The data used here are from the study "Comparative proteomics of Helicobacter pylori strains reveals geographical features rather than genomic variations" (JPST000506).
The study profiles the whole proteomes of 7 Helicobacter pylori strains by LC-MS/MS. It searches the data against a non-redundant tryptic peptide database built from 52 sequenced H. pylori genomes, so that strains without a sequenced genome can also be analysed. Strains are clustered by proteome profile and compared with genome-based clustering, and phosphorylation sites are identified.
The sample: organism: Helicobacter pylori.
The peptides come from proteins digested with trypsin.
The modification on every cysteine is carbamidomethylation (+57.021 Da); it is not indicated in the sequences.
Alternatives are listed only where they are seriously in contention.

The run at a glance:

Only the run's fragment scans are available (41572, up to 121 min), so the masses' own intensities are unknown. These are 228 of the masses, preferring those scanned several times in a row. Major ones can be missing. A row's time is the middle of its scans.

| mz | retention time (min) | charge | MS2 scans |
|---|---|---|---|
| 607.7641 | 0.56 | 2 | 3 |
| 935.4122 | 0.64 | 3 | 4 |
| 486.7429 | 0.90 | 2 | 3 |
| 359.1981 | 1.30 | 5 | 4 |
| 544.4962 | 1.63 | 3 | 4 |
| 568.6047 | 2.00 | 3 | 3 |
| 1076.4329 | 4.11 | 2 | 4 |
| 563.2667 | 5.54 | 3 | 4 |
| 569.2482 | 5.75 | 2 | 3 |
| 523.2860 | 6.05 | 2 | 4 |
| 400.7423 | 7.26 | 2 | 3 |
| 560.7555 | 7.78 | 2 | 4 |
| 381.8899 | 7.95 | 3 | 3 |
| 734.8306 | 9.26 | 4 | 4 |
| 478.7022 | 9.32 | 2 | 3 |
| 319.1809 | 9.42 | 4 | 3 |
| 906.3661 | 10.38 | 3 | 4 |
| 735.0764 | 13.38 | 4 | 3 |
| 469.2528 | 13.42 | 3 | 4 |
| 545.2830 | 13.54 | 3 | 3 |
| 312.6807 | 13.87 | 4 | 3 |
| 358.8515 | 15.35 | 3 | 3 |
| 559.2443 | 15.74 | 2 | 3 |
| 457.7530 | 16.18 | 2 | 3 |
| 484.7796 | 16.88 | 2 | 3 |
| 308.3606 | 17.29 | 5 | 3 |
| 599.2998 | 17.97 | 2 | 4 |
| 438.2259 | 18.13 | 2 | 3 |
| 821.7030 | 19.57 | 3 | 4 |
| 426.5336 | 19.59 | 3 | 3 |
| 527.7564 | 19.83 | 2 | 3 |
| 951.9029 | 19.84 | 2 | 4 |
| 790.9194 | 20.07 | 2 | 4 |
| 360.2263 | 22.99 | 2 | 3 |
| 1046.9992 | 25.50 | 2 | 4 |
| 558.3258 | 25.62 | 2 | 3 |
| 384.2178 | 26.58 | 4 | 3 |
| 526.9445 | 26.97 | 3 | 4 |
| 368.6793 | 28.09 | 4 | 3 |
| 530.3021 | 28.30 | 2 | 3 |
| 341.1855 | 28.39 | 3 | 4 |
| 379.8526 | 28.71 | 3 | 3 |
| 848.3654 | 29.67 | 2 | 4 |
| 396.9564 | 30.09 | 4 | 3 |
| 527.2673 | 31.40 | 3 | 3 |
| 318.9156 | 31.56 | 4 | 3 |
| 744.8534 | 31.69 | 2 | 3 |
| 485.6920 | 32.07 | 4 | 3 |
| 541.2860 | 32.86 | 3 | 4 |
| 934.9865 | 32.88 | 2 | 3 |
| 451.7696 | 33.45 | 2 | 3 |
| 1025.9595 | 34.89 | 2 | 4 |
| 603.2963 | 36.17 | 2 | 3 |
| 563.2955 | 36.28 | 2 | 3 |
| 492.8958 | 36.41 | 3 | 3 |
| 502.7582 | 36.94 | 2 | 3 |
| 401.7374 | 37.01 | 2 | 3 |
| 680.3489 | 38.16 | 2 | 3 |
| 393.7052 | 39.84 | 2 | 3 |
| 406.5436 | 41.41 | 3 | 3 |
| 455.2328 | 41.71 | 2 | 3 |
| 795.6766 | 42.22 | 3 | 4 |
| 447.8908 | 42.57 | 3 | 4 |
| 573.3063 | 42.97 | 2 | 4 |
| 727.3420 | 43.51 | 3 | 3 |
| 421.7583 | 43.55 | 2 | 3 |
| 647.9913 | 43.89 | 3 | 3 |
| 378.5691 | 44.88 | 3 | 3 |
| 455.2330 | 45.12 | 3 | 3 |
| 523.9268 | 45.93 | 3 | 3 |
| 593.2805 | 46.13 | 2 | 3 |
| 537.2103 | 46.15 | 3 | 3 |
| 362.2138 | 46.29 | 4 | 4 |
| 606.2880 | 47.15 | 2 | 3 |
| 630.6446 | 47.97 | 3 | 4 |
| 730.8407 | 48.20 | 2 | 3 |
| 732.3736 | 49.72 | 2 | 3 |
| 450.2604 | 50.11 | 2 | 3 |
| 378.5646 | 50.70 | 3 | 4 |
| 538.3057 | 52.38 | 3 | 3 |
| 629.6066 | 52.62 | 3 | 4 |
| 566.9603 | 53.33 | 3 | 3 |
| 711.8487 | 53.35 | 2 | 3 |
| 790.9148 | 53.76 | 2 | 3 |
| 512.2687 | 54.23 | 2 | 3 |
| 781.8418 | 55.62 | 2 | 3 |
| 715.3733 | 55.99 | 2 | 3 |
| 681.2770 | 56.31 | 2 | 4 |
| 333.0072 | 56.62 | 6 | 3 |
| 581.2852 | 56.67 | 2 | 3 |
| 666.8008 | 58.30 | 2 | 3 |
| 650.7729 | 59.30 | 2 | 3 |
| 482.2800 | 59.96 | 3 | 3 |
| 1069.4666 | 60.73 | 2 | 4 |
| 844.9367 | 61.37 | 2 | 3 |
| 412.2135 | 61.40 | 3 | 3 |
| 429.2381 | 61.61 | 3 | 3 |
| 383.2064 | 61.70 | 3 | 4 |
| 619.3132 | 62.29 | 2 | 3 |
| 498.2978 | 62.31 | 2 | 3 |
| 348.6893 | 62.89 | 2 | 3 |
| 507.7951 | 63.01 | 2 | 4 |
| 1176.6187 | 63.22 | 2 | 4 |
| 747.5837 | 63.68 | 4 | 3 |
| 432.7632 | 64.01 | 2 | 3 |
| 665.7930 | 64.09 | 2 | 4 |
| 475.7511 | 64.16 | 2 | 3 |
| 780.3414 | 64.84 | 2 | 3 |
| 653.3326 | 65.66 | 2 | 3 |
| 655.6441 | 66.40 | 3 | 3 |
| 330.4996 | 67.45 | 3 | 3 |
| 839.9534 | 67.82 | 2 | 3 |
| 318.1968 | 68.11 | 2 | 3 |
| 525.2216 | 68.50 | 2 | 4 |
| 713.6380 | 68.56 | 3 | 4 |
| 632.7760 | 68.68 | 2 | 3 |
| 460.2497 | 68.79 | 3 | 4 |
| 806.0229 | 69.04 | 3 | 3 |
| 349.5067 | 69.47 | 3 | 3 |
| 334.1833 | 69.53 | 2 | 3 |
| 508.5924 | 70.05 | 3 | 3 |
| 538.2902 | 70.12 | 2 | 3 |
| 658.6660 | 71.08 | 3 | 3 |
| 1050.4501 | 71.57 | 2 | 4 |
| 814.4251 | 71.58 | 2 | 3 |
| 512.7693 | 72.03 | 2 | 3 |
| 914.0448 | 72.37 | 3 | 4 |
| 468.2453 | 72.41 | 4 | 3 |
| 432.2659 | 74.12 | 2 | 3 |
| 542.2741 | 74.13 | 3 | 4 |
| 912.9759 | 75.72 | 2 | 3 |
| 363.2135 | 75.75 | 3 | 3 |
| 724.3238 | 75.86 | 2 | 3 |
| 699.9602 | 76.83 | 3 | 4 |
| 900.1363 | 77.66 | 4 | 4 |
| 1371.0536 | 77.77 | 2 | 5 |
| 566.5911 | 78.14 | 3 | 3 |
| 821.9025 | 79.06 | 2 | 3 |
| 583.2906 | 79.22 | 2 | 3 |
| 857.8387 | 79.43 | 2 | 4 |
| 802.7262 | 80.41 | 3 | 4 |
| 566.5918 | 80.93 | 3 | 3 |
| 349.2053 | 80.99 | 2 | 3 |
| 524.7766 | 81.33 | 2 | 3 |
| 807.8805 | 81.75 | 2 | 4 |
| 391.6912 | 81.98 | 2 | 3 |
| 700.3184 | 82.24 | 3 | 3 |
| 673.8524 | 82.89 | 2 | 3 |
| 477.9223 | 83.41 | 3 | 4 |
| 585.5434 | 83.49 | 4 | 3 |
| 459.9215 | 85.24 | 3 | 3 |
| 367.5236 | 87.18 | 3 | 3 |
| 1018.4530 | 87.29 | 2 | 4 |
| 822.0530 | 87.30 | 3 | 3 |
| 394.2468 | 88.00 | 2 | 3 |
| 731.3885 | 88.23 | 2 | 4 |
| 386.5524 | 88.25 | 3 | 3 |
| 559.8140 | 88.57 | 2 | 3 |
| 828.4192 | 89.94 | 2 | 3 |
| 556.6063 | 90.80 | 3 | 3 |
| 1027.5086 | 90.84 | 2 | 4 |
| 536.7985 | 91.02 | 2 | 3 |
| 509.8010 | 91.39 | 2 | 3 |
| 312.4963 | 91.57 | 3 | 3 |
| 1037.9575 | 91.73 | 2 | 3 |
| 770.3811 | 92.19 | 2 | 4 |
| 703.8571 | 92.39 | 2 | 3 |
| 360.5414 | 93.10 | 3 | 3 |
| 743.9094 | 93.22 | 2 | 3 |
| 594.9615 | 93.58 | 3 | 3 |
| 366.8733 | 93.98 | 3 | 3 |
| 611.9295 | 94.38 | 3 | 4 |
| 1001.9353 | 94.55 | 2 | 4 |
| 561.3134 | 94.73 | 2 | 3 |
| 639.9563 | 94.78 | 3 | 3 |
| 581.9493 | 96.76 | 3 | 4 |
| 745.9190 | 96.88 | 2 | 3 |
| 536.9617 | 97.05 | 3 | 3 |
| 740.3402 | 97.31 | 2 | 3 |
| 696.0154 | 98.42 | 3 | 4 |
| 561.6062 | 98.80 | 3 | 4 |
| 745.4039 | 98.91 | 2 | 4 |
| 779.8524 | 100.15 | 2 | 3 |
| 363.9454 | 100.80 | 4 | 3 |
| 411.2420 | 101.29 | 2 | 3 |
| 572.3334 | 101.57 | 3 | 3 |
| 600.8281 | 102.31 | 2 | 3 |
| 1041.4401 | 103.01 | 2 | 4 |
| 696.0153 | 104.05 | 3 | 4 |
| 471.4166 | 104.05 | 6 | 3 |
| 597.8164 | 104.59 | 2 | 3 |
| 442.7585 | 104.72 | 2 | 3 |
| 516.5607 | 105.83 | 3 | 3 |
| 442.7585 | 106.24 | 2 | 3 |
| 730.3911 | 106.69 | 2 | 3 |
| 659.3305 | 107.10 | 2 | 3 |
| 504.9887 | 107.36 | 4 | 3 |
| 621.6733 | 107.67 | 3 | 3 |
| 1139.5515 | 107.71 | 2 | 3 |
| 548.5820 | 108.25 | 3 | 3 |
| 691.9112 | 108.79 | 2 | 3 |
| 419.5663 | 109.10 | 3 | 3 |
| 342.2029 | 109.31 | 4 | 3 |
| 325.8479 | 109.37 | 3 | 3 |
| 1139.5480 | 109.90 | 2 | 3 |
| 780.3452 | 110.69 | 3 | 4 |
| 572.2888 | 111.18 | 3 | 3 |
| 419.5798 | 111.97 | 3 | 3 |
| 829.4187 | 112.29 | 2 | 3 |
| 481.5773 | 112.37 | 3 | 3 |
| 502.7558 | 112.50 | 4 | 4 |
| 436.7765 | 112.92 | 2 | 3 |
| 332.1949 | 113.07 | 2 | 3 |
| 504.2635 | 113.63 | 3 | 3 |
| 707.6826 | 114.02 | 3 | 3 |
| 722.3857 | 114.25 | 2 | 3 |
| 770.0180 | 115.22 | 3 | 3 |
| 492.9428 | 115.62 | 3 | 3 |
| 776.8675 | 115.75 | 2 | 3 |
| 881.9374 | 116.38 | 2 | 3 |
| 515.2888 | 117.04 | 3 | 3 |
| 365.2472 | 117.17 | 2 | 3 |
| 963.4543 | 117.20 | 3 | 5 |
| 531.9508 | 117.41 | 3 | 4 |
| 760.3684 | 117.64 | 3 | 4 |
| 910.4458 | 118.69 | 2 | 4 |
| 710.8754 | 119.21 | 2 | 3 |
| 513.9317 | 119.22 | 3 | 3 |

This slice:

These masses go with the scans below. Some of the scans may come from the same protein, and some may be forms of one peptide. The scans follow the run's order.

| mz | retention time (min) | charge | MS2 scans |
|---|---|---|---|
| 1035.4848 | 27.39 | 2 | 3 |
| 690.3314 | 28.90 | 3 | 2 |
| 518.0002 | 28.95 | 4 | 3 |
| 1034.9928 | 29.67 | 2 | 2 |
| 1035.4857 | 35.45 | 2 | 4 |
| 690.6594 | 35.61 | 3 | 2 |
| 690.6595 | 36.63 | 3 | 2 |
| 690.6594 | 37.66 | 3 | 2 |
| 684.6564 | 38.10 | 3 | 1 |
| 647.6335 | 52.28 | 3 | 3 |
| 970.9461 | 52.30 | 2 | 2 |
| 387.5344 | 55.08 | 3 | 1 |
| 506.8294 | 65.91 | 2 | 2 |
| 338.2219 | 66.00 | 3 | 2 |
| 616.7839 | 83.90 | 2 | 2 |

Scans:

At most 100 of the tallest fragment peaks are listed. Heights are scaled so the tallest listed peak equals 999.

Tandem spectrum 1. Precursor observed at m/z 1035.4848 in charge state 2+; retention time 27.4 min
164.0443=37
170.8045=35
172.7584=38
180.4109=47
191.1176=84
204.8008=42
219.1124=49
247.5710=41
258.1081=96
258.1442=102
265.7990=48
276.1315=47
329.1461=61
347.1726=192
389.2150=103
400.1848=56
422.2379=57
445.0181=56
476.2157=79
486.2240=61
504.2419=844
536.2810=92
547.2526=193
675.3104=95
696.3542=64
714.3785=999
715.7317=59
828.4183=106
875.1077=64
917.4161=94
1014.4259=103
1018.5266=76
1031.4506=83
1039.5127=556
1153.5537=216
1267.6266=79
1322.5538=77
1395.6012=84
Assigned peaks: {"191.12": "a2+", "219.11": "b2+", "258.11": "int. QE", "258.14": "y2-NH3+", "329.15": "int. QEA", "347.17": "b3+", "389.22": "y3+", "476.22": "b4+", "504.24": "y4+", "536.28": "int. PNNPI", "547.25": "b5+", "675.31": "b6+", "714.38": "y6+", "828.42": "y7+", "917.42": "b8+", "1014.43": "b9-NH3+", "1031.45": "b9+", "1039.51": "y9+", "1153.55": "y10+", "1267.63": "y11+"}
Likeliest peptide: AFQEAQQNNPNNPIN(deam)NQK (fairly high, 90%) / AFQEAQQNNPNNPINN(deam)QK (very low, 5%)
Localization is not certain.
Source protein: 3-dehydroquinate dehydratase (aroQ, A0A1A9H9H9)

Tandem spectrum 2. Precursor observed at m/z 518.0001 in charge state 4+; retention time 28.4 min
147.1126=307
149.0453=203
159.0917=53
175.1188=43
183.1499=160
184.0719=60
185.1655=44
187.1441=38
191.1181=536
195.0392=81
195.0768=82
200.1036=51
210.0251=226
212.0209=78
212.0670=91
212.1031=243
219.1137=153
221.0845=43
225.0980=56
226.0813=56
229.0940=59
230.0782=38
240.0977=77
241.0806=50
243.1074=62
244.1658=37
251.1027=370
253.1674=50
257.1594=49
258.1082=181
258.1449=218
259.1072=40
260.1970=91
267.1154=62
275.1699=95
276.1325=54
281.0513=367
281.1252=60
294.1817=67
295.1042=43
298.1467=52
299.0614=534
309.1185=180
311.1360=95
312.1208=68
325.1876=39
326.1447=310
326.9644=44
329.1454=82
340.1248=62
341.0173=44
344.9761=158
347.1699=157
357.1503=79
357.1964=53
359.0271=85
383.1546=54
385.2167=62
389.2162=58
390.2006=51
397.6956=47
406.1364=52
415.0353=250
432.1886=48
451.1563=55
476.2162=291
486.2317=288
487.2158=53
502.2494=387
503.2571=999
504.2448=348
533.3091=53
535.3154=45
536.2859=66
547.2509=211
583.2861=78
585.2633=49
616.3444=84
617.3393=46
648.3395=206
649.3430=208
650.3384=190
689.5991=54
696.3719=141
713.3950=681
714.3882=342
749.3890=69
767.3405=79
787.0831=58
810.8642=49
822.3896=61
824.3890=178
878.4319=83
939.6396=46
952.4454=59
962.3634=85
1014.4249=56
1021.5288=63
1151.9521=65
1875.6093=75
Relative to scan 1, the neutral mass is about 0.98 Da lighter. Recurring here: scan 1's b2+, b3+, b4+, b5+ and y3+. Moved by the same mass: scan 1's y4+ to 503.26, y6+ to 713.40.
Assigned peaks: {"147.11": "y1+", "191.12": "a2+", "219.11": "b2+", "257.16": "y2-H2O+", "258.14": "y2-NH3+", "275.17": "y2+", "311.14": "int. QEA-H2O", "325.19": "int. NPI", "326.14": "int. NNP", "329.15": "int. QEA", "347.17": "b3+", "357.15": "int. QNN", "357.20": "y6++", "389.22": "y3+", "476.22": "b4+", "486.23": "y4-NH3+", "503.26": "y4+", "536.29": "int. PNNPI", "547.25": "b5+", "616.34": "y5+", "696.37": "y6-NH3+", "713.40": "y6+", "1014.42": "b9-NH3+"}
Likeliest peptide: AFQEAQQNNPNNPINNQK (high, 99%)
Source protein: 3-dehydroquinate dehydratase (aroQ, A0A1A9H9H9)

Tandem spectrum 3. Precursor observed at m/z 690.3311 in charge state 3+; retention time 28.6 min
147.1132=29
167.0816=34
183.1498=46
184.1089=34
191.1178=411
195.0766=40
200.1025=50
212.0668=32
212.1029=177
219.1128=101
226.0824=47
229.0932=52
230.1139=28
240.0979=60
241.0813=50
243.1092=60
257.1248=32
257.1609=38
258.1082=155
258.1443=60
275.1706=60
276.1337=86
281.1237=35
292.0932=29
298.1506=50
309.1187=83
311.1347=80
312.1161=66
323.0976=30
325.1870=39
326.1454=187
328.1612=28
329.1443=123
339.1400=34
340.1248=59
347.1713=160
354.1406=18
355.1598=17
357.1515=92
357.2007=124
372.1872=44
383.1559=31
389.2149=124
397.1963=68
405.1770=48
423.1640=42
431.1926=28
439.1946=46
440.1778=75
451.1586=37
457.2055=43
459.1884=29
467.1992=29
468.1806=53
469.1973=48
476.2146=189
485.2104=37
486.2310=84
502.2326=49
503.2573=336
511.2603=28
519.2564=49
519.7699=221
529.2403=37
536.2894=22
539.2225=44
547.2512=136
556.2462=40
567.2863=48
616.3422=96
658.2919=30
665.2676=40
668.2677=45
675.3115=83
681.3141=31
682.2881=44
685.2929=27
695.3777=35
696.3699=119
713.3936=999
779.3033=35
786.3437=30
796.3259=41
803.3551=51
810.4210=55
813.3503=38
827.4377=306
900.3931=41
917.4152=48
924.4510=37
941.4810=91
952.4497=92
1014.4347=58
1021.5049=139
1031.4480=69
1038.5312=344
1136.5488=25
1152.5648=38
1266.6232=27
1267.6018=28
The same neutral mass as scan 2, at another charge and at about the same time. The peaks in common include that scan's b5+, y1+, y2+, y3+, y4+, y5+, y6+ and y6++.
Assigned peaks: {"147.11": "y1+", "184.11": "int. NP-CO", "191.12": "a2+", "200.10": "int. AQ", "212.10": "int. NP", "219.11": "b2+", "229.09": "int. NN", "230.11": "int. QE-CO", "240.10": "int. QE-H2O", "243.11": "int. QN", "257.12": "int. QQ", "257.16": "y2-H2O+", "258.11": "int. QE", "258.14": "y2-NH3+", "275.17": "y2+", "276.13": "int. FQ", "311.13": "int. QEA-H2O", "325.19": "int. NPI", "326.15": "int. NNP", "328.16": "int. AQQ", "329.14": "int. QEA", "347.17": "b3+", "357.15": "int. QNN", "357.20": "y6++", "372.19": "y3-NH3+", "389.21": "y3+", "405.18": "int. FQE", "457.21": "int. QEAQ", "459.19": "b4-NH3+", "476.21": "b4+", "485.21": "int. QQNN", "486.23": "y4-NH3+", "503.26": "y4+", "511.26": "y9-NH3++", "519.26": "a5+", "519.77": "y9++", "529.24": "b5-H2O+", "547.25": "b5+", "567.29": "int. PINNQ", "616.34": "y5+", "675.31": "b6+", "696.37": "y6-NH3+", "713.39": "y6+", "786.34": "b7-NH3+", "827.44": "y7+", "900.39": "b8-NH3+", "917.42": "b8+", "924.45": "y8-NH3+", "941.48": "y8+", "1014.43": "b9-NH3+", "1021.50": "y9-NH3+", "1031.45": "b9+", "1038.53": "y9+", "1266.62": "y11+"}
Likeliest peptide: AFQEAQQNNPNNPINNQK (high, 99%)
Source protein: 3-dehydroquinate dehydratase (aroQ, A0A1A9H9H9)

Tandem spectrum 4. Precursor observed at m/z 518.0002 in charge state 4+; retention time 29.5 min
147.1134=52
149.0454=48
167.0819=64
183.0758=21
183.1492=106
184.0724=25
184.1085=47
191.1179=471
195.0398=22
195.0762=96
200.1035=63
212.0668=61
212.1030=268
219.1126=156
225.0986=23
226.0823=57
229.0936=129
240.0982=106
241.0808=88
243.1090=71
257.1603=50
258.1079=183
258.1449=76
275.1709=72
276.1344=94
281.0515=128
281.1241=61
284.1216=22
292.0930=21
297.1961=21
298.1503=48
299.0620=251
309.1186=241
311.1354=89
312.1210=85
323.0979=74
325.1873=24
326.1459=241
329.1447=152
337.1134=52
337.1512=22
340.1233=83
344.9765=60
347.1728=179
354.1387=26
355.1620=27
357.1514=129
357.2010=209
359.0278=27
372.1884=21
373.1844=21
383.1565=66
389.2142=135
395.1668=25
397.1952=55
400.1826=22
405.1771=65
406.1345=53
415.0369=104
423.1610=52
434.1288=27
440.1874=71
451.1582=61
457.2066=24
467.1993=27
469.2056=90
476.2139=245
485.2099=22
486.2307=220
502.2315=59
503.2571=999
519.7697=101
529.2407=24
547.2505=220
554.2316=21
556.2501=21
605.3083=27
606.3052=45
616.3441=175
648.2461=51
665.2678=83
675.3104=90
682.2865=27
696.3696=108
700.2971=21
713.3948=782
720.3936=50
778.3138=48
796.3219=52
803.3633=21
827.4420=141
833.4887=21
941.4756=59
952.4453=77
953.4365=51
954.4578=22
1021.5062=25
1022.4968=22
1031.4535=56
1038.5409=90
The same neutral mass as scan 3, at another charge. Recurring here: that scan's y4+, y5+, y6+, y6++, y7+, y8+, y9+ and y9++.
Assigned peaks: {"147.11": "y1+", "184.11": "int. NP-CO", "191.12": "a2+", "200.10": "int. AQ", "212.10": "int. NP", "219.11": "b2+", "229.09": "int. NN", "240.10": "int. QE-H2O", "243.11": "int. QN", "257.16": "y2-H2O+", "258.11": "int. QE", "258.14": "y2-NH3+", "275.17": "y2+", "276.13": "int. FQ", "311.14": "int. QEA-H2O", "325.19": "int. NPI", "326.15": "int. NNP", "329.14": "int. QEA", "347.17": "b3+", "357.15": "int. QNN", "357.20": "y6++", "372.19": "y3-NH3+", "389.21": "y3+", "405.18": "int. FQE", "440.19": "int. NNPN", "457.21": "int. QEAQ", "476.21": "b4+", "485.21": "int. QQNN", "486.23": "y4-NH3+", "503.26": "y4+", "519.77": "y9++", "529.24": "b5-H2O+", "547.25": "b5+", "616.34": "y5+", "675.31": "b6+", "696.37": "y6-NH3+", "713.39": "y6+", "803.36": "b7+", "827.44": "y7+", "941.48": "y8+", "1021.51": "y9-NH3+", "1031.45": "b9+", "1038.54": "y9+"}
Likeliest peptide: AFQEAQQNNPNNPINNQK (high, 99%)
Source protein: 3-dehydroquinate dehydratase (aroQ, A0A1A9H9H9)

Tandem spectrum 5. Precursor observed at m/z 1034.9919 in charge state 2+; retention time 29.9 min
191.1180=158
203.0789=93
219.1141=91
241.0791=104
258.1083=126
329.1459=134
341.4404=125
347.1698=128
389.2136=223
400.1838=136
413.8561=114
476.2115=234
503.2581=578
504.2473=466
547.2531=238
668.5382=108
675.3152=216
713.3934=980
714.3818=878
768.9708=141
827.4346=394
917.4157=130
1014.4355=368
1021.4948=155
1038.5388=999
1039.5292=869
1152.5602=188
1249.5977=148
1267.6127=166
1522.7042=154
The same neutral mass as scan 2, at another charge. Recurring here: scan 2's b2+, b3+, b4+, b5+, y3+, y4+ and y6+.
Assigned peaks: {"191.12": "a2+", "219.11": "b2+", "258.11": "int. QE", "329.15": "int. QEA", "347.17": "b3+", "389.21": "y3+", "476.21": "b4+", "503.26": "y4+", "547.25": "b5+", "675.32": "b6+", "713.39": "y6+", "827.43": "y7+", "917.42": "b8+", "1014.44": "b9-NH3+", "1021.49": "y9-NH3+", "1038.54": "y9+", "1152.56": "y10+", "1249.60": "y11-NH3+"}
Likeliest peptide: AFQEAQQNNPNNPINNQK (high, 99%)
Source protein: 3-dehydroquinate dehydratase (aroQ, A0A1A9H9H9)

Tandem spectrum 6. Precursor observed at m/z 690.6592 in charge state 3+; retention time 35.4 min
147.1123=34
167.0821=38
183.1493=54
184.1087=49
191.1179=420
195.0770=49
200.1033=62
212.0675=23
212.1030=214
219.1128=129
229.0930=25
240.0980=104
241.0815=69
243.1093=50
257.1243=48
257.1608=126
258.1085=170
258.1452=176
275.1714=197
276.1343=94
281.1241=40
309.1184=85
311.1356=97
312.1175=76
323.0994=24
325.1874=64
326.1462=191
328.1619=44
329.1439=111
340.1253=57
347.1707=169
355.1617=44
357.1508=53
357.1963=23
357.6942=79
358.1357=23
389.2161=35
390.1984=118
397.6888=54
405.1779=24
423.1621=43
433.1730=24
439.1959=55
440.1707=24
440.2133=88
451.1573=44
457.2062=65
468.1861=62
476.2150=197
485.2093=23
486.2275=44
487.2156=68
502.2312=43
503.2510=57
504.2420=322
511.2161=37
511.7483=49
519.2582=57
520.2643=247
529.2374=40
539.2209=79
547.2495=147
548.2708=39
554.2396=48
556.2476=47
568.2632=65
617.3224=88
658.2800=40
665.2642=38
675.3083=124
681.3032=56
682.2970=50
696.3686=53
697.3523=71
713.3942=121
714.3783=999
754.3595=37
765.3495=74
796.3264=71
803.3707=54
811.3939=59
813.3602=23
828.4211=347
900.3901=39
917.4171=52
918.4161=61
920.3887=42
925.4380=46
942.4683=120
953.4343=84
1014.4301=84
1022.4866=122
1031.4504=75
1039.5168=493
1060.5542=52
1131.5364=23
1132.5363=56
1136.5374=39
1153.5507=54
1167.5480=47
Same neutral mass as scan 1, in a different charge state, but 8 min later. A modification may sit on another residue here, which would move the fragments between the two sites. The peaks in common include that scan's b6+, b8+, b9+, y4+, y6+, y7+, y9+ and y10+.
Assigned peaks: {"147.11": "y1+", "184.11": "int. NP-CO", "191.12": "a2+", "200.10": "int. AQ", "212.10": "int. NP", "219.11": "b2+", "229.09": "int. NN", "240.10": "int. QE-H2O", "243.11": "int. QN", "257.12": "int. QQ", "257.16": "y2-H2O+", "258.11": "int. QE", "258.15": "y2-NH3+", "275.17": "y2+", "276.13": "int. FQ", "311.14": "int. QEA-H2O", "325.19": "int. NPI", "326.15": "int. NNP", "328.16": "int. AQQ", "329.14": "int. QEA", "347.17": "b3+", "357.15": "int. QNN", "357.69": "y6++", "358.14": "int. NN(deam)Q", "390.20": "y3+", "405.18": "int. FQE", "440.21": "int. PINN(deam)", "457.21": "int. QEAQ", "476.22": "b4+", "485.21": "int. QQNN", "486.23": "y4-H2O+", "487.22": "y4-NH3+", "504.24": "y4+", "511.75": "y9-NH3++", "519.26": "a5+", "520.26": "y9++", "529.24": "b5-H2O+", "547.25": "b5+", "617.32": "y5+", "658.28": "b6-NH3+", "675.31": "b6+", "697.35": "y6-NH3+", "714.38": "y6+", "803.37": "b7+", "811.39": "y7-NH3+", "828.42": "y7+", "900.39": "b8-NH3+", "917.42": "b8+", "918.42": "b8+ isotope", "925.44": "y8-NH3+", "942.47": "y8+", "1014.43": "b9-NH3+", "1022.49": "y9-NH3+", "1031.45": "b9+", "1039.52": "y9+", "1136.54": "y10-NH3+", "1153.55": "y10+"}
Likeliest peptide: AFQEAQQNNPNNPINN(deam)QK (fairly high, 90%) / AFQEAQQNNPNNPIN(deam)NQK (very low, 5%)
Localization is not certain.
Source protein: 3-dehydroquinate dehydratase (aroQ, A0A1A9H9H9)

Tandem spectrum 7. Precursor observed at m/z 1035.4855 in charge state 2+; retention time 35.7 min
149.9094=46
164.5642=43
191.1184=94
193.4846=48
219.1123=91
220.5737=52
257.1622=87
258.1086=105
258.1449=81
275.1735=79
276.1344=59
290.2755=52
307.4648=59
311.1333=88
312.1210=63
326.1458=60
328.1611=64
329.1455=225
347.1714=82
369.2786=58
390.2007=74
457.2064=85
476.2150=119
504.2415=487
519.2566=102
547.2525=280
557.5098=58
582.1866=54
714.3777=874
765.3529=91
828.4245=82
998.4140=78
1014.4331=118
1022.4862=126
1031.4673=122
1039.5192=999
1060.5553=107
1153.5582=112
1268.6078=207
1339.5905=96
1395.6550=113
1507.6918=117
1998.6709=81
The same neutral mass as scan 6, in a different charge state and at about the same time. Shared peaks include scan 6's b9+, y2+, y3+, y4+, y6+, y7+, y9+ and y10+.
Assigned peaks: {"191.12": "a2+", "219.11": "b2+", "257.16": "y2-H2O+", "258.11": "int. QE", "258.14": "y2-NH3+", "275.17": "y2+", "276.13": "int. FQ", "311.13": "int. QEA-H2O", "326.15": "int. NNP", "328.16": "int. AQQ", "329.15": "int. QEA", "347.17": "b3+", "390.20": "y3+", "457.21": "int. QEAQ", "476.22": "b4+", "504.24": "y4+", "519.26": "a5+", "547.25": "b5+", "714.38": "y6+", "828.42": "y7+", "1014.43": "b9-NH3+", "1022.49": "y9-NH3+", "1031.47": "b9+", "1039.52": "y9+", "1153.56": "y10+", "1339.59": "b12-NH3+", "1395.66": "y12+"}
Likeliest peptide: AFQEAQQNNPNNPINN(deam)QK (high, 98%)
Source protein: 3-dehydroquinate dehydratase (aroQ, A0A1A9H9H9)

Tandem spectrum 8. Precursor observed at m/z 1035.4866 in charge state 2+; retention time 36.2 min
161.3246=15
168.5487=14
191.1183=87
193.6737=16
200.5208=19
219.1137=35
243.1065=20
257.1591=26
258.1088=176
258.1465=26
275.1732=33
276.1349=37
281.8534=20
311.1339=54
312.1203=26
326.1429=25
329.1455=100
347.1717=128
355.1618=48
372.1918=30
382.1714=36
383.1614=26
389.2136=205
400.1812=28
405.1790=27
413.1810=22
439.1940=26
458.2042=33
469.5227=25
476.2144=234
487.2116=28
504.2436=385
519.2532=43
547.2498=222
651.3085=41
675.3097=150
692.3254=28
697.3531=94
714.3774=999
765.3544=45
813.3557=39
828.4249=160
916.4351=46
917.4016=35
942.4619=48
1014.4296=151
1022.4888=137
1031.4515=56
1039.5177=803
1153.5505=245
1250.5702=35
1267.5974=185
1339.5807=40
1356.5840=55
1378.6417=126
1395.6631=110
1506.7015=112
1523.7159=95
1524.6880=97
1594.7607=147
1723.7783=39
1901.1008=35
The same precursor as scan 7. A modification may sit on another residue here, which would move the fragments between the two sites. Recurring here: that scan's b9+, y2+, y4+, y6+, y7+, y9+, y10+ and y12+.
Assigned peaks: {"191.12": "a2+", "219.11": "b2+", "243.11": "int. QN", "257.16": "y2-H2O+", "258.11": "int. QE", "258.15": "y2-NH3+", "275.17": "y2+", "276.13": "int. FQ", "311.13": "int. QEA-H2O", "326.14": "int. NNP", "329.15": "int. QEA", "347.17": "b3+", "372.19": "y3-NH3+", "389.21": "y3+", "405.18": "int. FQE", "458.20": "b4-H2O+", "476.21": "b4+", "487.21": "y4-NH3+", "504.24": "y4+", "519.25": "a5+", "547.25": "b5+", "651.31": "int. PNNPIN(deam)", "675.31": "b6+", "697.35": "y6-NH3+", "714.38": "y6+", "828.42": "y7+", "917.40": "b8+", "942.46": "y8+", "1014.43": "b9-NH3+", "1022.49": "y9-NH3+", "1031.45": "b9+", "1039.52": "y9+", "1153.55": "y10+", "1250.57": "y11-NH3+", "1267.60": "y11+", "1339.58": "b12-NH3+", "1356.58": "b12+", "1378.64": "y12-NH3+", "1395.66": "y12+", "1506.70": "y13-NH3+", "1523.72": "y13+", "1594.76": "y14+", "1723.78": "y15+"}
Likeliest peptide: AFQEAQQNNPNNPIN(deam)NQK (fairly high, 95%)
Source protein: 3-dehydroquinate dehydratase (aroQ, A0A1A9H9H9)

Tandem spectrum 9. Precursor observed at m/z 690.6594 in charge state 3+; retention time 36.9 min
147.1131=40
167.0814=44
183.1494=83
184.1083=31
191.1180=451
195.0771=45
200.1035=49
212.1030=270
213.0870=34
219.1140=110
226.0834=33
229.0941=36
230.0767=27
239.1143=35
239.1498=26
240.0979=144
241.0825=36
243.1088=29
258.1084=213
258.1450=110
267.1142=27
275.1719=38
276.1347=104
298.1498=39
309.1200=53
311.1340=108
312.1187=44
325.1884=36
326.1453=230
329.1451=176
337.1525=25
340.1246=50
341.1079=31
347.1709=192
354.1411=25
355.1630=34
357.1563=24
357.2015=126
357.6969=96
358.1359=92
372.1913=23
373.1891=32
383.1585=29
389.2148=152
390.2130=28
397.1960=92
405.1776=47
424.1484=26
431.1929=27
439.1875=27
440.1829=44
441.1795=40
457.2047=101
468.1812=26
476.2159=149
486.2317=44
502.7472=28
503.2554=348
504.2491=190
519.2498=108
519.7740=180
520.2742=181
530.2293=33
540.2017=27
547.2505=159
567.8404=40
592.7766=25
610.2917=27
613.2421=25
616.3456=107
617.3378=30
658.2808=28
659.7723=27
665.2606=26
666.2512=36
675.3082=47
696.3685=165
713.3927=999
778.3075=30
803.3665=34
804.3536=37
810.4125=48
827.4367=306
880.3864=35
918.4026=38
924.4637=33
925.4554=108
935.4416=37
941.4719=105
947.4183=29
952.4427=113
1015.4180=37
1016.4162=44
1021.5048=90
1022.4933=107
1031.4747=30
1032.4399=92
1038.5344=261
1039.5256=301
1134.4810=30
Same neutral mass as scan 7, at another charge. A modification may sit on another residue here, which would move the fragments between the two sites. Recurring here: scan 7's b2+, b3+, b4+, b5+ and y2+.
Assigned peaks: {"147.11": "y1+", "184.11": "int. NP-CO", "191.12": "a2+", "200.10": "int. AQ", "212.10": "int. NP", "219.11": "b2+", "229.09": "int. NN", "230.08": "int. N(deam)N", "240.10": "int. QE-H2O", "243.11": "int. NQ", "258.11": "int. QE", "258.15": "y2-NH3+", "275.17": "y2+", "276.13": "int. FQ", "311.13": "int. QEA-H2O", "325.19": "int. NPI", "326.15": "int. NPN", "329.15": "int. QEA", "347.17": "b3+", "357.20": "y6++", "358.14": "int. QN(deam)N", "372.19": "y3-NH3+", "389.21": "y3+", "405.18": "int. FQE", "457.20": "int. QEAQ", "476.22": "b4+", "486.23": "y4-NH3+", "503.26": "y4+", "519.77": "y9++", "520.27": "y9++ isotope", "530.23": "b5-NH3+", "547.25": "b5+", "616.35": "y5+", "658.28": "b6-NH3+", "675.31": "b6+", "696.37": "y6-NH3+", "713.39": "y6+", "803.37": "b7+", "810.41": "y7-NH3+", "827.44": "y7+", "918.40": "b8+", "924.46": "y8-NH3+", "941.47": "y8+", "1015.42": "b9-NH3+", "1016.42": "b9-NH3+ isotope", "1021.50": "y9-NH3+", "1032.44": "b9+", "1038.53": "y9+"}
Likeliest peptide: AFQEAQQN(deam)NPNNPINNQK (low, 50%) / AFQEAQQ(deam)NNPNNPINNQK (very low, 30%) / AFQEAQQNN(deam)PNNPINNQK (very low, 15%)
Localization is not certain.
Source protein: 3-dehydroquinate dehydratase (aroQ, A0A1A9H9H9)

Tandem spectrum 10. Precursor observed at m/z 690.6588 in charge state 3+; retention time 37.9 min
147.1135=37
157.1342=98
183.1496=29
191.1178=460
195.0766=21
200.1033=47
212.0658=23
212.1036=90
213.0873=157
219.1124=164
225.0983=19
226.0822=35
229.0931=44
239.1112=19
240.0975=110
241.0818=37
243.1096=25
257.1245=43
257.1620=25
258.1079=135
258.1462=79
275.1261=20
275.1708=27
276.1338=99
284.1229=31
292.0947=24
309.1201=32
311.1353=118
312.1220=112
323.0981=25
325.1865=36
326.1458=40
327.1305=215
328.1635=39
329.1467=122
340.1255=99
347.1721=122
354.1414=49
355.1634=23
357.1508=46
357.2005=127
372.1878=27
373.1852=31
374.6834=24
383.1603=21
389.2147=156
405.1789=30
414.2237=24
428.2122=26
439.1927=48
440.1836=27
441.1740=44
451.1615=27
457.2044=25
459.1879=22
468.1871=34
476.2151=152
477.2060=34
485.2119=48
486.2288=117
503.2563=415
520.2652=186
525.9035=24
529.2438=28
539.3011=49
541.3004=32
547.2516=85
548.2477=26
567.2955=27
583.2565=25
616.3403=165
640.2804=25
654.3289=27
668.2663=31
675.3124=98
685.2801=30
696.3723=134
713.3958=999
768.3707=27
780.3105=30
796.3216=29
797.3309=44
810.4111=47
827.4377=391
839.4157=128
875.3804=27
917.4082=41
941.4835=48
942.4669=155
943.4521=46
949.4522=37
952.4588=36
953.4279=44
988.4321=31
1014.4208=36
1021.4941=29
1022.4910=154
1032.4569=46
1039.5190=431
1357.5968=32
The same neutral mass as scan 1, in a different charge state, but 11 min later. A modification may sit on another residue here, which would move the fragments between the two sites. Shared peaks include scan 1's b2+, b3+, b4+, b5+, b6+, b8+, y3+ and y9+.
Assigned peaks: {"147.11": "y1+", "191.12": "a2+", "200.10": "int. AQ", "212.10": "int. NP", "213.09": "int. PN(deam)", "219.11": "b2+", "229.09": "int. NN", "240.10": "int. QE-H2O", "243.11": "int. QN", "257.12": "int. QQ", "257.16": "y2-H2O+", "258.11": "int. QE", "258.15": "y2-NH3+", "275.17": "y2+", "276.13": "int. FQ", "311.14": "int. QEA-H2O", "325.19": "int. NPI", "326.15": "int. NNP", "327.13": "int. NPN(deam)", "328.16": "int. AQQ", "329.15": "int. QEA", "347.17": "b3+", "357.15": "int. QNN", "357.20": "y6++", "372.19": "y3-NH3+", "389.21": "y3+", "405.18": "int. FQE", "414.22": "y7++", "441.17": "int. NNPN(deam)", "457.20": "int. QEAQ", "459.19": "b4-NH3+", "476.22": "b4+", "485.21": "int. QQNN", "486.23": "y4-NH3+", "503.26": "y4+", "520.27": "y9++", "529.24": "b5-H2O+", "547.25": "b5+", "616.34": "y5+", "675.31": "b6+", "696.37": "y6-NH3+", "713.40": "y6+", "810.41": "y7-NH3+", "827.44": "y7+", "917.41": "b8+", "942.47": "y8+", "1014.42": "b9-NH3+", "1022.49": "y9-NH3+", "1039.52": "y9+"}
Likeliest peptide: AFQEAQQNNPN(deam)NPINNQK (fairly high, 95%)
Source protein: 3-dehydroquinate dehydratase (aroQ, A0A1A9H9H9)

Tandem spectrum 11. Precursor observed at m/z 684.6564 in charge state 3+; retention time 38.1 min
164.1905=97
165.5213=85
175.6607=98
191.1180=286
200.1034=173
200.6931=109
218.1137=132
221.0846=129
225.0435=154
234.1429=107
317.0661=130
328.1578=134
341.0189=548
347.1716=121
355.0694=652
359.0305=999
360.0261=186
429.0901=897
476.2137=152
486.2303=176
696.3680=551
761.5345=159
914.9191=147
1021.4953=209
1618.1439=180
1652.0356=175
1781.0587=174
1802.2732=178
Assigned peaks: {"191.12": "a2+", "347.17": "b3+", "476.21": "b4+", "486.23": "y4+", "696.37": "y6+"}
Likeliest peptide: AFQEAQQNNPNNPIN(-nh3)NQK (very low, 15%) / AFQEAQQNNPNNPINN(-nh3)QK (very low, 15%) / AFQEAQQNNPNNPINNQ(-nh3)K (very low, 5%)
Localization is not certain.
Source protein: 3-dehydroquinate dehydratase (aroQ, A0A1A9H9H9), if the peptide is right

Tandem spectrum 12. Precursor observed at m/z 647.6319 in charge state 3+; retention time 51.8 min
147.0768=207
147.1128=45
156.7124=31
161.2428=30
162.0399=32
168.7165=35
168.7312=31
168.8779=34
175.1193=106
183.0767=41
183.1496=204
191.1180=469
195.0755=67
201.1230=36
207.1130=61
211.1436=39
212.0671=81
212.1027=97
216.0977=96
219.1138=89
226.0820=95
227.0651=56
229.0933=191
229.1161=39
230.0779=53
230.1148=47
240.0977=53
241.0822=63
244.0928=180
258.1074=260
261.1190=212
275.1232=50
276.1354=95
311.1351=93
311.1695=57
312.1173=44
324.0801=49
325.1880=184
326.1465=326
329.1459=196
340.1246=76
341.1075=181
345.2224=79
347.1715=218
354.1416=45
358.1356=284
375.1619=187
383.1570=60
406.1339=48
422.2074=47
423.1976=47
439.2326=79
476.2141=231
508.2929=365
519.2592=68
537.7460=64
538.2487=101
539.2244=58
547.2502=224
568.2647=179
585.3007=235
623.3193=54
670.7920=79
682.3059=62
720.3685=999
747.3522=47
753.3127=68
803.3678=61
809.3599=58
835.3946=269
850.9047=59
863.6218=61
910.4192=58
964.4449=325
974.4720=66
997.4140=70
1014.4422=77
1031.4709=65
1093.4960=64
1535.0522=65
Compared with scan 5, the neutral mass is about 128.10 Da lighter. Recurring here: scan 5's b2+, b3+, b4+ and b5+. Shifted by that mass: that scan's y3+ to 261.12 (y2+ here), y4+ to 375.16 (y3+ here), y6+ to 585.30 (y5+ here).
Assigned peaks: {"147.08": "y1+", "191.12": "a2+", "219.11": "b2+", "244.09": "y2-NH3+", "261.12": "y2+", "311.14": "int. QEA-H2O", "325.19": "int. NPI", "326.15": "int. NNP", "329.15": "int. QEA", "347.17": "b3+", "358.14": "y3-NH3+", "375.16": "y3+", "423.20": "int. PNNP", "439.23": "int. NNPI", "476.21": "b4+", "519.26": "a5+", "547.25": "b5+", "585.30": "y5+", "803.37": "b7+"}
Likeliest peptide: AFQEAQQNNPNNPINNQ (high, 99%)
Source protein: 3-dehydroquinate dehydratase (aroQ, A0A1A9H9H9)

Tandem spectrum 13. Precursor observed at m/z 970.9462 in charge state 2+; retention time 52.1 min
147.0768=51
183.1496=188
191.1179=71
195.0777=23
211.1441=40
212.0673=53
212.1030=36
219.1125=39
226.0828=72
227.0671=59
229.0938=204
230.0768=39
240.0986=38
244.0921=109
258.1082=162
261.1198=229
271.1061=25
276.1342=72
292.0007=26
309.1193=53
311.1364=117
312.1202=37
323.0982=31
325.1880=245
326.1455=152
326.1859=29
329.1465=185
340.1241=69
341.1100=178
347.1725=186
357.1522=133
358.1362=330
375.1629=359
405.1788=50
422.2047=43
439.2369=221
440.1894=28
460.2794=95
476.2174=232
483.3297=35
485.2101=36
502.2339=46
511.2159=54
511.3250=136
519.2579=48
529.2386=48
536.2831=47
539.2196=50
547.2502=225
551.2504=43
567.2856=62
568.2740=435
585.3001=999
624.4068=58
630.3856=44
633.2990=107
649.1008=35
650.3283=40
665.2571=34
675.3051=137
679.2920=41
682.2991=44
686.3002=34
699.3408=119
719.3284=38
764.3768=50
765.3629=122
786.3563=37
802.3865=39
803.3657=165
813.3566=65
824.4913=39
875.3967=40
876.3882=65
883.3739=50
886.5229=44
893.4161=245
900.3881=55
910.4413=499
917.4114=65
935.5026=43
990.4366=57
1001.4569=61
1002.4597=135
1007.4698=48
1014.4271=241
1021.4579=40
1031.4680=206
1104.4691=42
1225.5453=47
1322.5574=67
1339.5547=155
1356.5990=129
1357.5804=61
The same neutral mass as scan 12, in a different charge state and at about the same time. Shared peaks include that scan's b3+, b4+, b5+, b7+, y1+, y2+, y3+ and y5+.
Assigned peaks: {"147.08": "y1+", "183.15": "int. PI-CO", "191.12": "a2+", "211.14": "int. PI", "212.10": "int. NP", "219.11": "b2+", "229.09": "int. NN", "240.10": "int. QE-H2O", "244.09": "y2-NH3+", "258.11": "int. QE", "261.12": "y2+", "276.13": "int. FQ", "311.14": "int. QEA-H2O", "325.19": "int. NPI", "326.15": "int. NNP", "329.15": "int. QEA", "347.17": "b3+", "357.15": "y3-H2O+", "358.14": "y3-NH3+", "375.16": "y3+", "405.18": "int. FQE", "440.19": "int. NNPN", "476.22": "b4+", "485.21": "int. QQNN", "519.26": "a5+", "529.24": "b5-H2O+", "536.28": "int. PNNPI", "547.25": "b5+", "568.27": "y5-NH3+", "585.30": "y5+", "650.33": "int. PNNPIN", "675.31": "b6+", "699.34": "y6+", "786.36": "b7-NH3+", "803.37": "b7+", "893.42": "y8-NH3+", "900.39": "b8-NH3+", "910.44": "y8+", "917.41": "b8+", "1007.47": "y9-NH3+", "1014.43": "b9-NH3+", "1031.47": "b9+", "1225.55": "b11-NH3+", "1339.55": "b12-NH3+", "1356.60": "b12+"}
Likeliest peptide: AFQEAQQNNPNNPINNQ (high, 99%)
Source protein: 3-dehydroquinate dehydratase (aroQ, A0A1A9H9H9)

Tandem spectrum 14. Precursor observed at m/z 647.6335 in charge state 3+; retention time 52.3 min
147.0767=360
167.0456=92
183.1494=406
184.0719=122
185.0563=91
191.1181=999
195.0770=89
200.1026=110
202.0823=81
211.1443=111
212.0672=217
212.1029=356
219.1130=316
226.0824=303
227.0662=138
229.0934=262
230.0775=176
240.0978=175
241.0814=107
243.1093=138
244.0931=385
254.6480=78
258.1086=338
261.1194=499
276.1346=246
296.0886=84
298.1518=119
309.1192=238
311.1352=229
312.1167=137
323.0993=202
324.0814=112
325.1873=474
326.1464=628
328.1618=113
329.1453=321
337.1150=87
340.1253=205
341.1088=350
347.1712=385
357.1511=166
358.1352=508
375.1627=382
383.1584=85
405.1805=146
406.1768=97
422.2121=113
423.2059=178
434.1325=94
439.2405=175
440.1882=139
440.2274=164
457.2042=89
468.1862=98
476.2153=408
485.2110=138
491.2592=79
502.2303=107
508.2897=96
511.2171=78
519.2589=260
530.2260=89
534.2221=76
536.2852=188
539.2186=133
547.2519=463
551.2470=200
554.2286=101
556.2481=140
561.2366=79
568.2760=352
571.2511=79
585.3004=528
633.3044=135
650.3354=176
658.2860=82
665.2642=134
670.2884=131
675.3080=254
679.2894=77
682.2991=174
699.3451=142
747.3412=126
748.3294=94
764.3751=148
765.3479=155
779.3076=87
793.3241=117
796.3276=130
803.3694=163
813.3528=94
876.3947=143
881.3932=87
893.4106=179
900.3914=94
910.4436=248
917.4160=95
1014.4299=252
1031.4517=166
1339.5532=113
Same neutral mass as scan 13, in a different charge state and at about the same time. Recurring here: scan 13's b8+, b9+, y1+, y2+, y3+, y5+, y6+ and y8+.
Assigned peaks: {"147.08": "y1+", "191.12": "a2+", "219.11": "b2+", "243.11": "y2-H2O+", "244.09": "y2-NH3+", "261.12": "y2+", "311.14": "int. QEA-H2O", "325.19": "int. NPI", "326.15": "int. NNP", "328.16": "int. AQQ", "329.15": "int. QEA", "347.17": "b3+", "357.15": "y3-H2O+", "358.14": "y3-NH3+", "375.16": "y3+", "405.18": "int. FQE", "440.19": "int. NNPN", "457.20": "int. QEAQ", "476.22": "b4+", "485.21": "int. QQNN", "519.26": "a5+", "530.23": "b5-NH3+", "536.29": "int. PNNPI", "547.25": "b5+", "568.28": "y5-NH3+", "585.30": "y5+", "658.29": "b6-NH3+", "675.31": "b6+", "699.35": "y6+", "803.37": "b7+", "893.41": "y8-NH3+", "900.39": "b8-NH3+", "910.44": "y8+", "917.42": "b8+", "1014.43": "b9-NH3+", "1031.45": "b9+"}
Likeliest peptide: AFQEAQQNNPNNPINNQ (high, 99%)
Source protein: 3-dehydroquinate dehydratase (aroQ, A0A1A9H9H9)

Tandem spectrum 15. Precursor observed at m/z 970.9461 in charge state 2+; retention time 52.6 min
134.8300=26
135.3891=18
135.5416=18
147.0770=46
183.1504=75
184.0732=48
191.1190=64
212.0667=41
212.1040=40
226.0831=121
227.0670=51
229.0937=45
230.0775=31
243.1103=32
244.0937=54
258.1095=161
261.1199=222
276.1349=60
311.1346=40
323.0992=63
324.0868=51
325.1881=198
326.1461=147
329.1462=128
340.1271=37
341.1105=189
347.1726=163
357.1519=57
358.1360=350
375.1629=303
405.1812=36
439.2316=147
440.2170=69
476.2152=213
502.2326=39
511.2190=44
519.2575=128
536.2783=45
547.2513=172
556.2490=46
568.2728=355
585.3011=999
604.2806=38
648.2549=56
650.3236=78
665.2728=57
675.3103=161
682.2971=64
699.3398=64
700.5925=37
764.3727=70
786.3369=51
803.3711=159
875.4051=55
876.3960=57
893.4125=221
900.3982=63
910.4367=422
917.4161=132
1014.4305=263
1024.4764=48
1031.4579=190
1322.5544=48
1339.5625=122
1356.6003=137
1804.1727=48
The same precursor as scan 13. Recurring here: scan 13's b9+, b12+, y1+, y2+, y3+, y5+, y6+ and y8+.
Assigned peaks: {"147.08": "y1+", "191.12": "a2+", "212.10": "int. NP", "229.09": "int. NN", "243.11": "y2-H2O+", "244.09": "y2-NH3+", "258.11": "int. QE", "261.12": "y2+", "276.13": "int. FQ", "311.13": "int. QEA-H2O", "325.19": "int. NPI", "326.15": "int. NNP", "329.15": "int. QEA", "347.17": "b3+", "357.15": "y3-H2O+", "358.14": "y3-NH3+", "375.16": "y3+", "405.18": "int. FQE", "439.23": "int. NNPI", "476.22": "b4+", "519.26": "a5+", "547.25": "b5+", "568.27": "y5-NH3+", "585.30": "y5+", "650.32": "int. PNNPIN", "675.31": "b6+", "699.34": "y6+", "786.34": "b7-NH3+", "803.37": "b7+", "893.41": "y8-NH3+", "910.44": "y8+", "917.42": "b8+", "1014.43": "b9-NH3+", "1024.48": "y9+", "1031.46": "b9+", "1339.56": "b12-NH3+", "1356.60": "b12+"}
Likeliest peptide: AFQEAQQNNPNNPINNQ (high, 99%)
Source protein: 3-dehydroquinate dehydratase (aroQ, A0A1A9H9H9)

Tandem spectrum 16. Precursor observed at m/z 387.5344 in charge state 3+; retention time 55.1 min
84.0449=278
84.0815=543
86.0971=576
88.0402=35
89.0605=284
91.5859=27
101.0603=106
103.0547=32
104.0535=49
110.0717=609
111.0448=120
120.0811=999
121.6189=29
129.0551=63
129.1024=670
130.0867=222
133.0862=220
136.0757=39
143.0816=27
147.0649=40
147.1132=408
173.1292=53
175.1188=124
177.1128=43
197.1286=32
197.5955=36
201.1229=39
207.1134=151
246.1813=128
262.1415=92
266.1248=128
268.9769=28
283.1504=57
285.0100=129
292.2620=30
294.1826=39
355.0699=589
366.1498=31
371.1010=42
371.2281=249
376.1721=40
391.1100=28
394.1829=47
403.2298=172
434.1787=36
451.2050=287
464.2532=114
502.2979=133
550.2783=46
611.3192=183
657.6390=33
Assigned peaks: {"84.04": "imm(Q-NH3)", "84.08": "imm(K-NH3)", "104.05": "imm(M)", "110.07": "imm(H)", "120.08": "imm(F)", "129.10": "y1-H2O+", "130.09": "y1-NH3+", "147.11": "y1+", "197.60": "b3++", "246.18": "y2+", "266.12": "b2+", "366.15": "int. FSM", "376.17": "b3-H2O+", "394.18": "b3+", "434.18": "b4-NH3+", "451.21": "b4+", "464.25": "y4+", "550.28": "b5+", "611.32": "y5+"}
Likeliest peptide: HQQGVFSMVK (high, 99%)
Source protein: Uridylate kinase (pyrH, P56106)

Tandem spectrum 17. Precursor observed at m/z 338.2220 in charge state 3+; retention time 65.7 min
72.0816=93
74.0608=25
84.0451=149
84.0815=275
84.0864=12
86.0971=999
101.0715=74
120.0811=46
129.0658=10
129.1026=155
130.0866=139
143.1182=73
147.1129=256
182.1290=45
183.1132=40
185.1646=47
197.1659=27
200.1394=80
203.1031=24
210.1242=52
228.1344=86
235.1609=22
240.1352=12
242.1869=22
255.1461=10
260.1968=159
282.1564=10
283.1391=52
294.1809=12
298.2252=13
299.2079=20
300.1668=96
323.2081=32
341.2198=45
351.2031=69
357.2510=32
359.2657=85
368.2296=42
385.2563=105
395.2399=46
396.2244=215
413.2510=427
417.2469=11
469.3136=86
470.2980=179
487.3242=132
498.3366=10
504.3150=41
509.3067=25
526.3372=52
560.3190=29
Assigned peaks: {"72.08": "imm(V)", "74.06": "y1++", "84.05": "imm(Q-NH3)", "84.08": "imm(K-NH3)", "86.10": "imm(L/I)", "101.07": "imm(Q)", "129.10": "y1-H2O+", "130.09": "y1-NH3+", "147.11": "y1+", "200.14": "int. NL-CO", "228.13": "int. NL", "242.19": "y2-H2O+", "260.20": "y2+", "282.16": "b3-H2O+", "283.14": "b3-NH3+", "300.17": "b3+", "341.22": "int. NLL", "357.25": "y6++", "359.27": "y3+", "368.23": "b7-H2O++", "385.26": "a4+", "395.24": "b4-H2O+", "396.22": "b4-NH3+", "413.25": "b4+", "469.31": "y4-H2O+", "470.30": "y4-NH3+", "487.32": "y4+", "498.34": "a5+", "509.31": "b5-NH3+", "526.34": "b5+"}
Likeliest peptide: KGNLLQVIK (high, 99%)
Source protein: Uridylate kinase (pyrH, P56106)

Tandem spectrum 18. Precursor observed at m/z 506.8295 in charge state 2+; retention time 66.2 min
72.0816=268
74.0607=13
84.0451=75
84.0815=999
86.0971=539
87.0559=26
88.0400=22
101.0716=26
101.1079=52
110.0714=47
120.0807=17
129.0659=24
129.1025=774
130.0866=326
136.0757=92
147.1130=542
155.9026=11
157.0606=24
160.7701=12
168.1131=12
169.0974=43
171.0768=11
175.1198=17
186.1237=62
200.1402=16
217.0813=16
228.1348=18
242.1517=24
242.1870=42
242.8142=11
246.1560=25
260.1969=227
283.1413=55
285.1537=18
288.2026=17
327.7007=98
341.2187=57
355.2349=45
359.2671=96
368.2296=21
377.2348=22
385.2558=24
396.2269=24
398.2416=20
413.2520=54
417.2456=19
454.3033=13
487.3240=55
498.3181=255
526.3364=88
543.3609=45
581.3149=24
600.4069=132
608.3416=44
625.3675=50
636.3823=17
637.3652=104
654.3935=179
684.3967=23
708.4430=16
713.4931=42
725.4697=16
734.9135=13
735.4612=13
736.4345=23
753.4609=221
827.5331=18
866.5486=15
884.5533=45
Same neutral mass as scan 17, in a different charge state and at about the same time. Shared peaks include scan 17's b4+, b5+, y1+, y2+, y3+ and y4+.
Assigned peaks: {"72.08": "imm(V)", "84.05": "imm(Q-NH3)", "84.08": "imm(K-NH3)", "86.10": "imm(L/I)", "87.06": "imm(N)", "101.07": "imm(Q)", "101.11": "a1+", "129.10": "y1-H2O+", "130.09": "y1-NH3+", "147.11": "y1+", "168.11": "b2-H2O+", "169.10": "b2-NH3+", "186.12": "b2+", "200.14": "int. NL-CO", "228.13": "int. NL", "242.15": "int. LQ", "242.19": "y2-H2O+", "260.20": "y2+", "283.14": "b3-NH3+", "285.15": "int. GNL", "327.70": "b6++", "341.22": "int. NLL", "355.23": "int. LLQ", "359.27": "y3+", "368.23": "b7-H2O++", "377.23": "b7++", "385.26": "a4+", "396.23": "b4-NH3+", "398.24": "int. GNLL", "413.25": "b4+", "454.30": "int. LLQV", "487.32": "y4+", "498.32": "precursor-NH3++", "526.34": "b5+", "600.41": "y5+", "636.38": "b6-H2O+", "637.37": "b6-NH3+", "654.39": "b6+", "713.49": "y6+", "725.47": "a7+", "736.43": "b7-NH3+", "753.46": "b7+", "827.53": "y7+", "866.55": "b8+", "884.55": "y8+"}
Likeliest peptide: KGNLLQVIK (high, 99%)
Source protein: Uridylate kinase (pyrH, P56106)

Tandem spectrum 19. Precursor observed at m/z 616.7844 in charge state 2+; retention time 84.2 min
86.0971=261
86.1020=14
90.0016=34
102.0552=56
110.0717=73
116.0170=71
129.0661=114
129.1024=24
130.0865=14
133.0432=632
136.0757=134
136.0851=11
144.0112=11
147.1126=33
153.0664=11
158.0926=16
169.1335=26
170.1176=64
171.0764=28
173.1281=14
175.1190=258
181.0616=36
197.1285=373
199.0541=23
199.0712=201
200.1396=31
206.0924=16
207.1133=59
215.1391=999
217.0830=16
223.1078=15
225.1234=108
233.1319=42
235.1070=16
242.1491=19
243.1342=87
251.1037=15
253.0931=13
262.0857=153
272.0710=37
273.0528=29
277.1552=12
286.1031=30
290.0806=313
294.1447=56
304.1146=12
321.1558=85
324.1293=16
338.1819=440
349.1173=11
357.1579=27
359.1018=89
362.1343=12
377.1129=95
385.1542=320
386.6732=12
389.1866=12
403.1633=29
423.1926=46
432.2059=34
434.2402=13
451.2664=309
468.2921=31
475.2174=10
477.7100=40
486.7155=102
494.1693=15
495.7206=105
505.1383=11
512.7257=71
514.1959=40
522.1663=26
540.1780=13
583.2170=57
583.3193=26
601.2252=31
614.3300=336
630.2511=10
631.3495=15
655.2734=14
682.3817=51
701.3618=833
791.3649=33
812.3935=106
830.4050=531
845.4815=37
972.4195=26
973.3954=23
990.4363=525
Assigned peaks: {"86.10": "imm(L/I)", "102.06": "a1+", "133.04": "imm(C(cam))", "136.08": "imm(Y)", "158.09": "y1-NH3+", "175.12": "y1+", "199.07": "int. ES-H2O", "215.14": "a2+", "217.08": "int. ES", "223.11": "int. SY-CO", "225.12": "b2-H2O+", "243.13": "b2+", "251.10": "int. SY", "262.09": "int. CE-CO", "272.07": "int. CE-H2O", "277.16": "int. YI", "290.08": "int. CE", "321.16": "y2-NH3+", "338.18": "y2+", "359.10": "int. CES-H2O", "377.11": "int. CES", "385.15": "b3-H2O+", "403.16": "b3+", "434.24": "y3-NH3+", "451.27": "y3+", "486.72": "y7-H2O++", "495.72": "y7++", "514.20": "b4-H2O+", "540.18": "int. CESY", "601.23": "b5-H2O+", "614.33": "y4+", "701.36": "y5+", "812.39": "y6-H2O+", "830.41": "y6+", "972.42": "y7-H2O+", "990.44": "y7+"}
Likeliest peptide: EICESYIYR (high, 99%)
Source protein: Uridylate kinase (pyrH, P56106)

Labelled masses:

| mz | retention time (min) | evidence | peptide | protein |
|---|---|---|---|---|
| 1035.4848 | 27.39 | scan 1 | AFQEAQQNNPNNPIN(deam)NQK (site uncertain) | aroQ |
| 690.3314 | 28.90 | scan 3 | AFQEAQQNNPNNPINNQK | aroQ |
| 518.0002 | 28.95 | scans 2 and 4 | AFQEAQQNNPNNPINNQK | aroQ |
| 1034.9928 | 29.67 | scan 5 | AFQEAQQNNPNNPINNQK | aroQ |
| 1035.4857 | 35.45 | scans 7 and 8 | AFQEAQQNNPNNPINN(deam)QK | aroQ |
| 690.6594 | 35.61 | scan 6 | AFQEAQQNNPNNPINN(deam)QK (site uncertain) | aroQ |
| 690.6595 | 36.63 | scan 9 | AFQEAQQN(deam)NPNNPINNQK (site uncertain) | aroQ |
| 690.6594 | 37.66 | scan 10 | AFQEAQQNNPN(deam)NPINNQK | aroQ |
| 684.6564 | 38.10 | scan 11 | AFQEAQQNNPNNPIN(-nh3)NQK (only a guess) | aroQ, if the peptide is right |
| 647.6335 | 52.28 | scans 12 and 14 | AFQEAQQNNPNNPINNQ | aroQ |
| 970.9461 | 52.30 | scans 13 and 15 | AFQEAQQNNPNNPINNQ | aroQ |
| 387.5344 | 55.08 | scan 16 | HQQGVFSMVK | pyrH |
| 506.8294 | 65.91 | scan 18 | KGNLLQVIK | pyrH |
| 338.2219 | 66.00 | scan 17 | KGNLLQVIK | pyrH |
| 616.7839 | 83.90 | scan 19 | EICESYIYR | pyrH |

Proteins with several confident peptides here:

- Scans 1, 2, 3, 4, 5, 6, 7, 8, 9, 10, 12, 13, 14 and 15: 2 peptides of 3-dehydroquinate dehydratase (aroQ, A0A1A9H9H9). These scans cover residues 150-167 of its 167 residues. Scan 11 may belong here too.
- Scans 16, 17, 18 and 19: 3 peptides of Uridylate kinase (pyrH, P56106). These scans cover residues 111-119 and 222-240 of its 240 residues.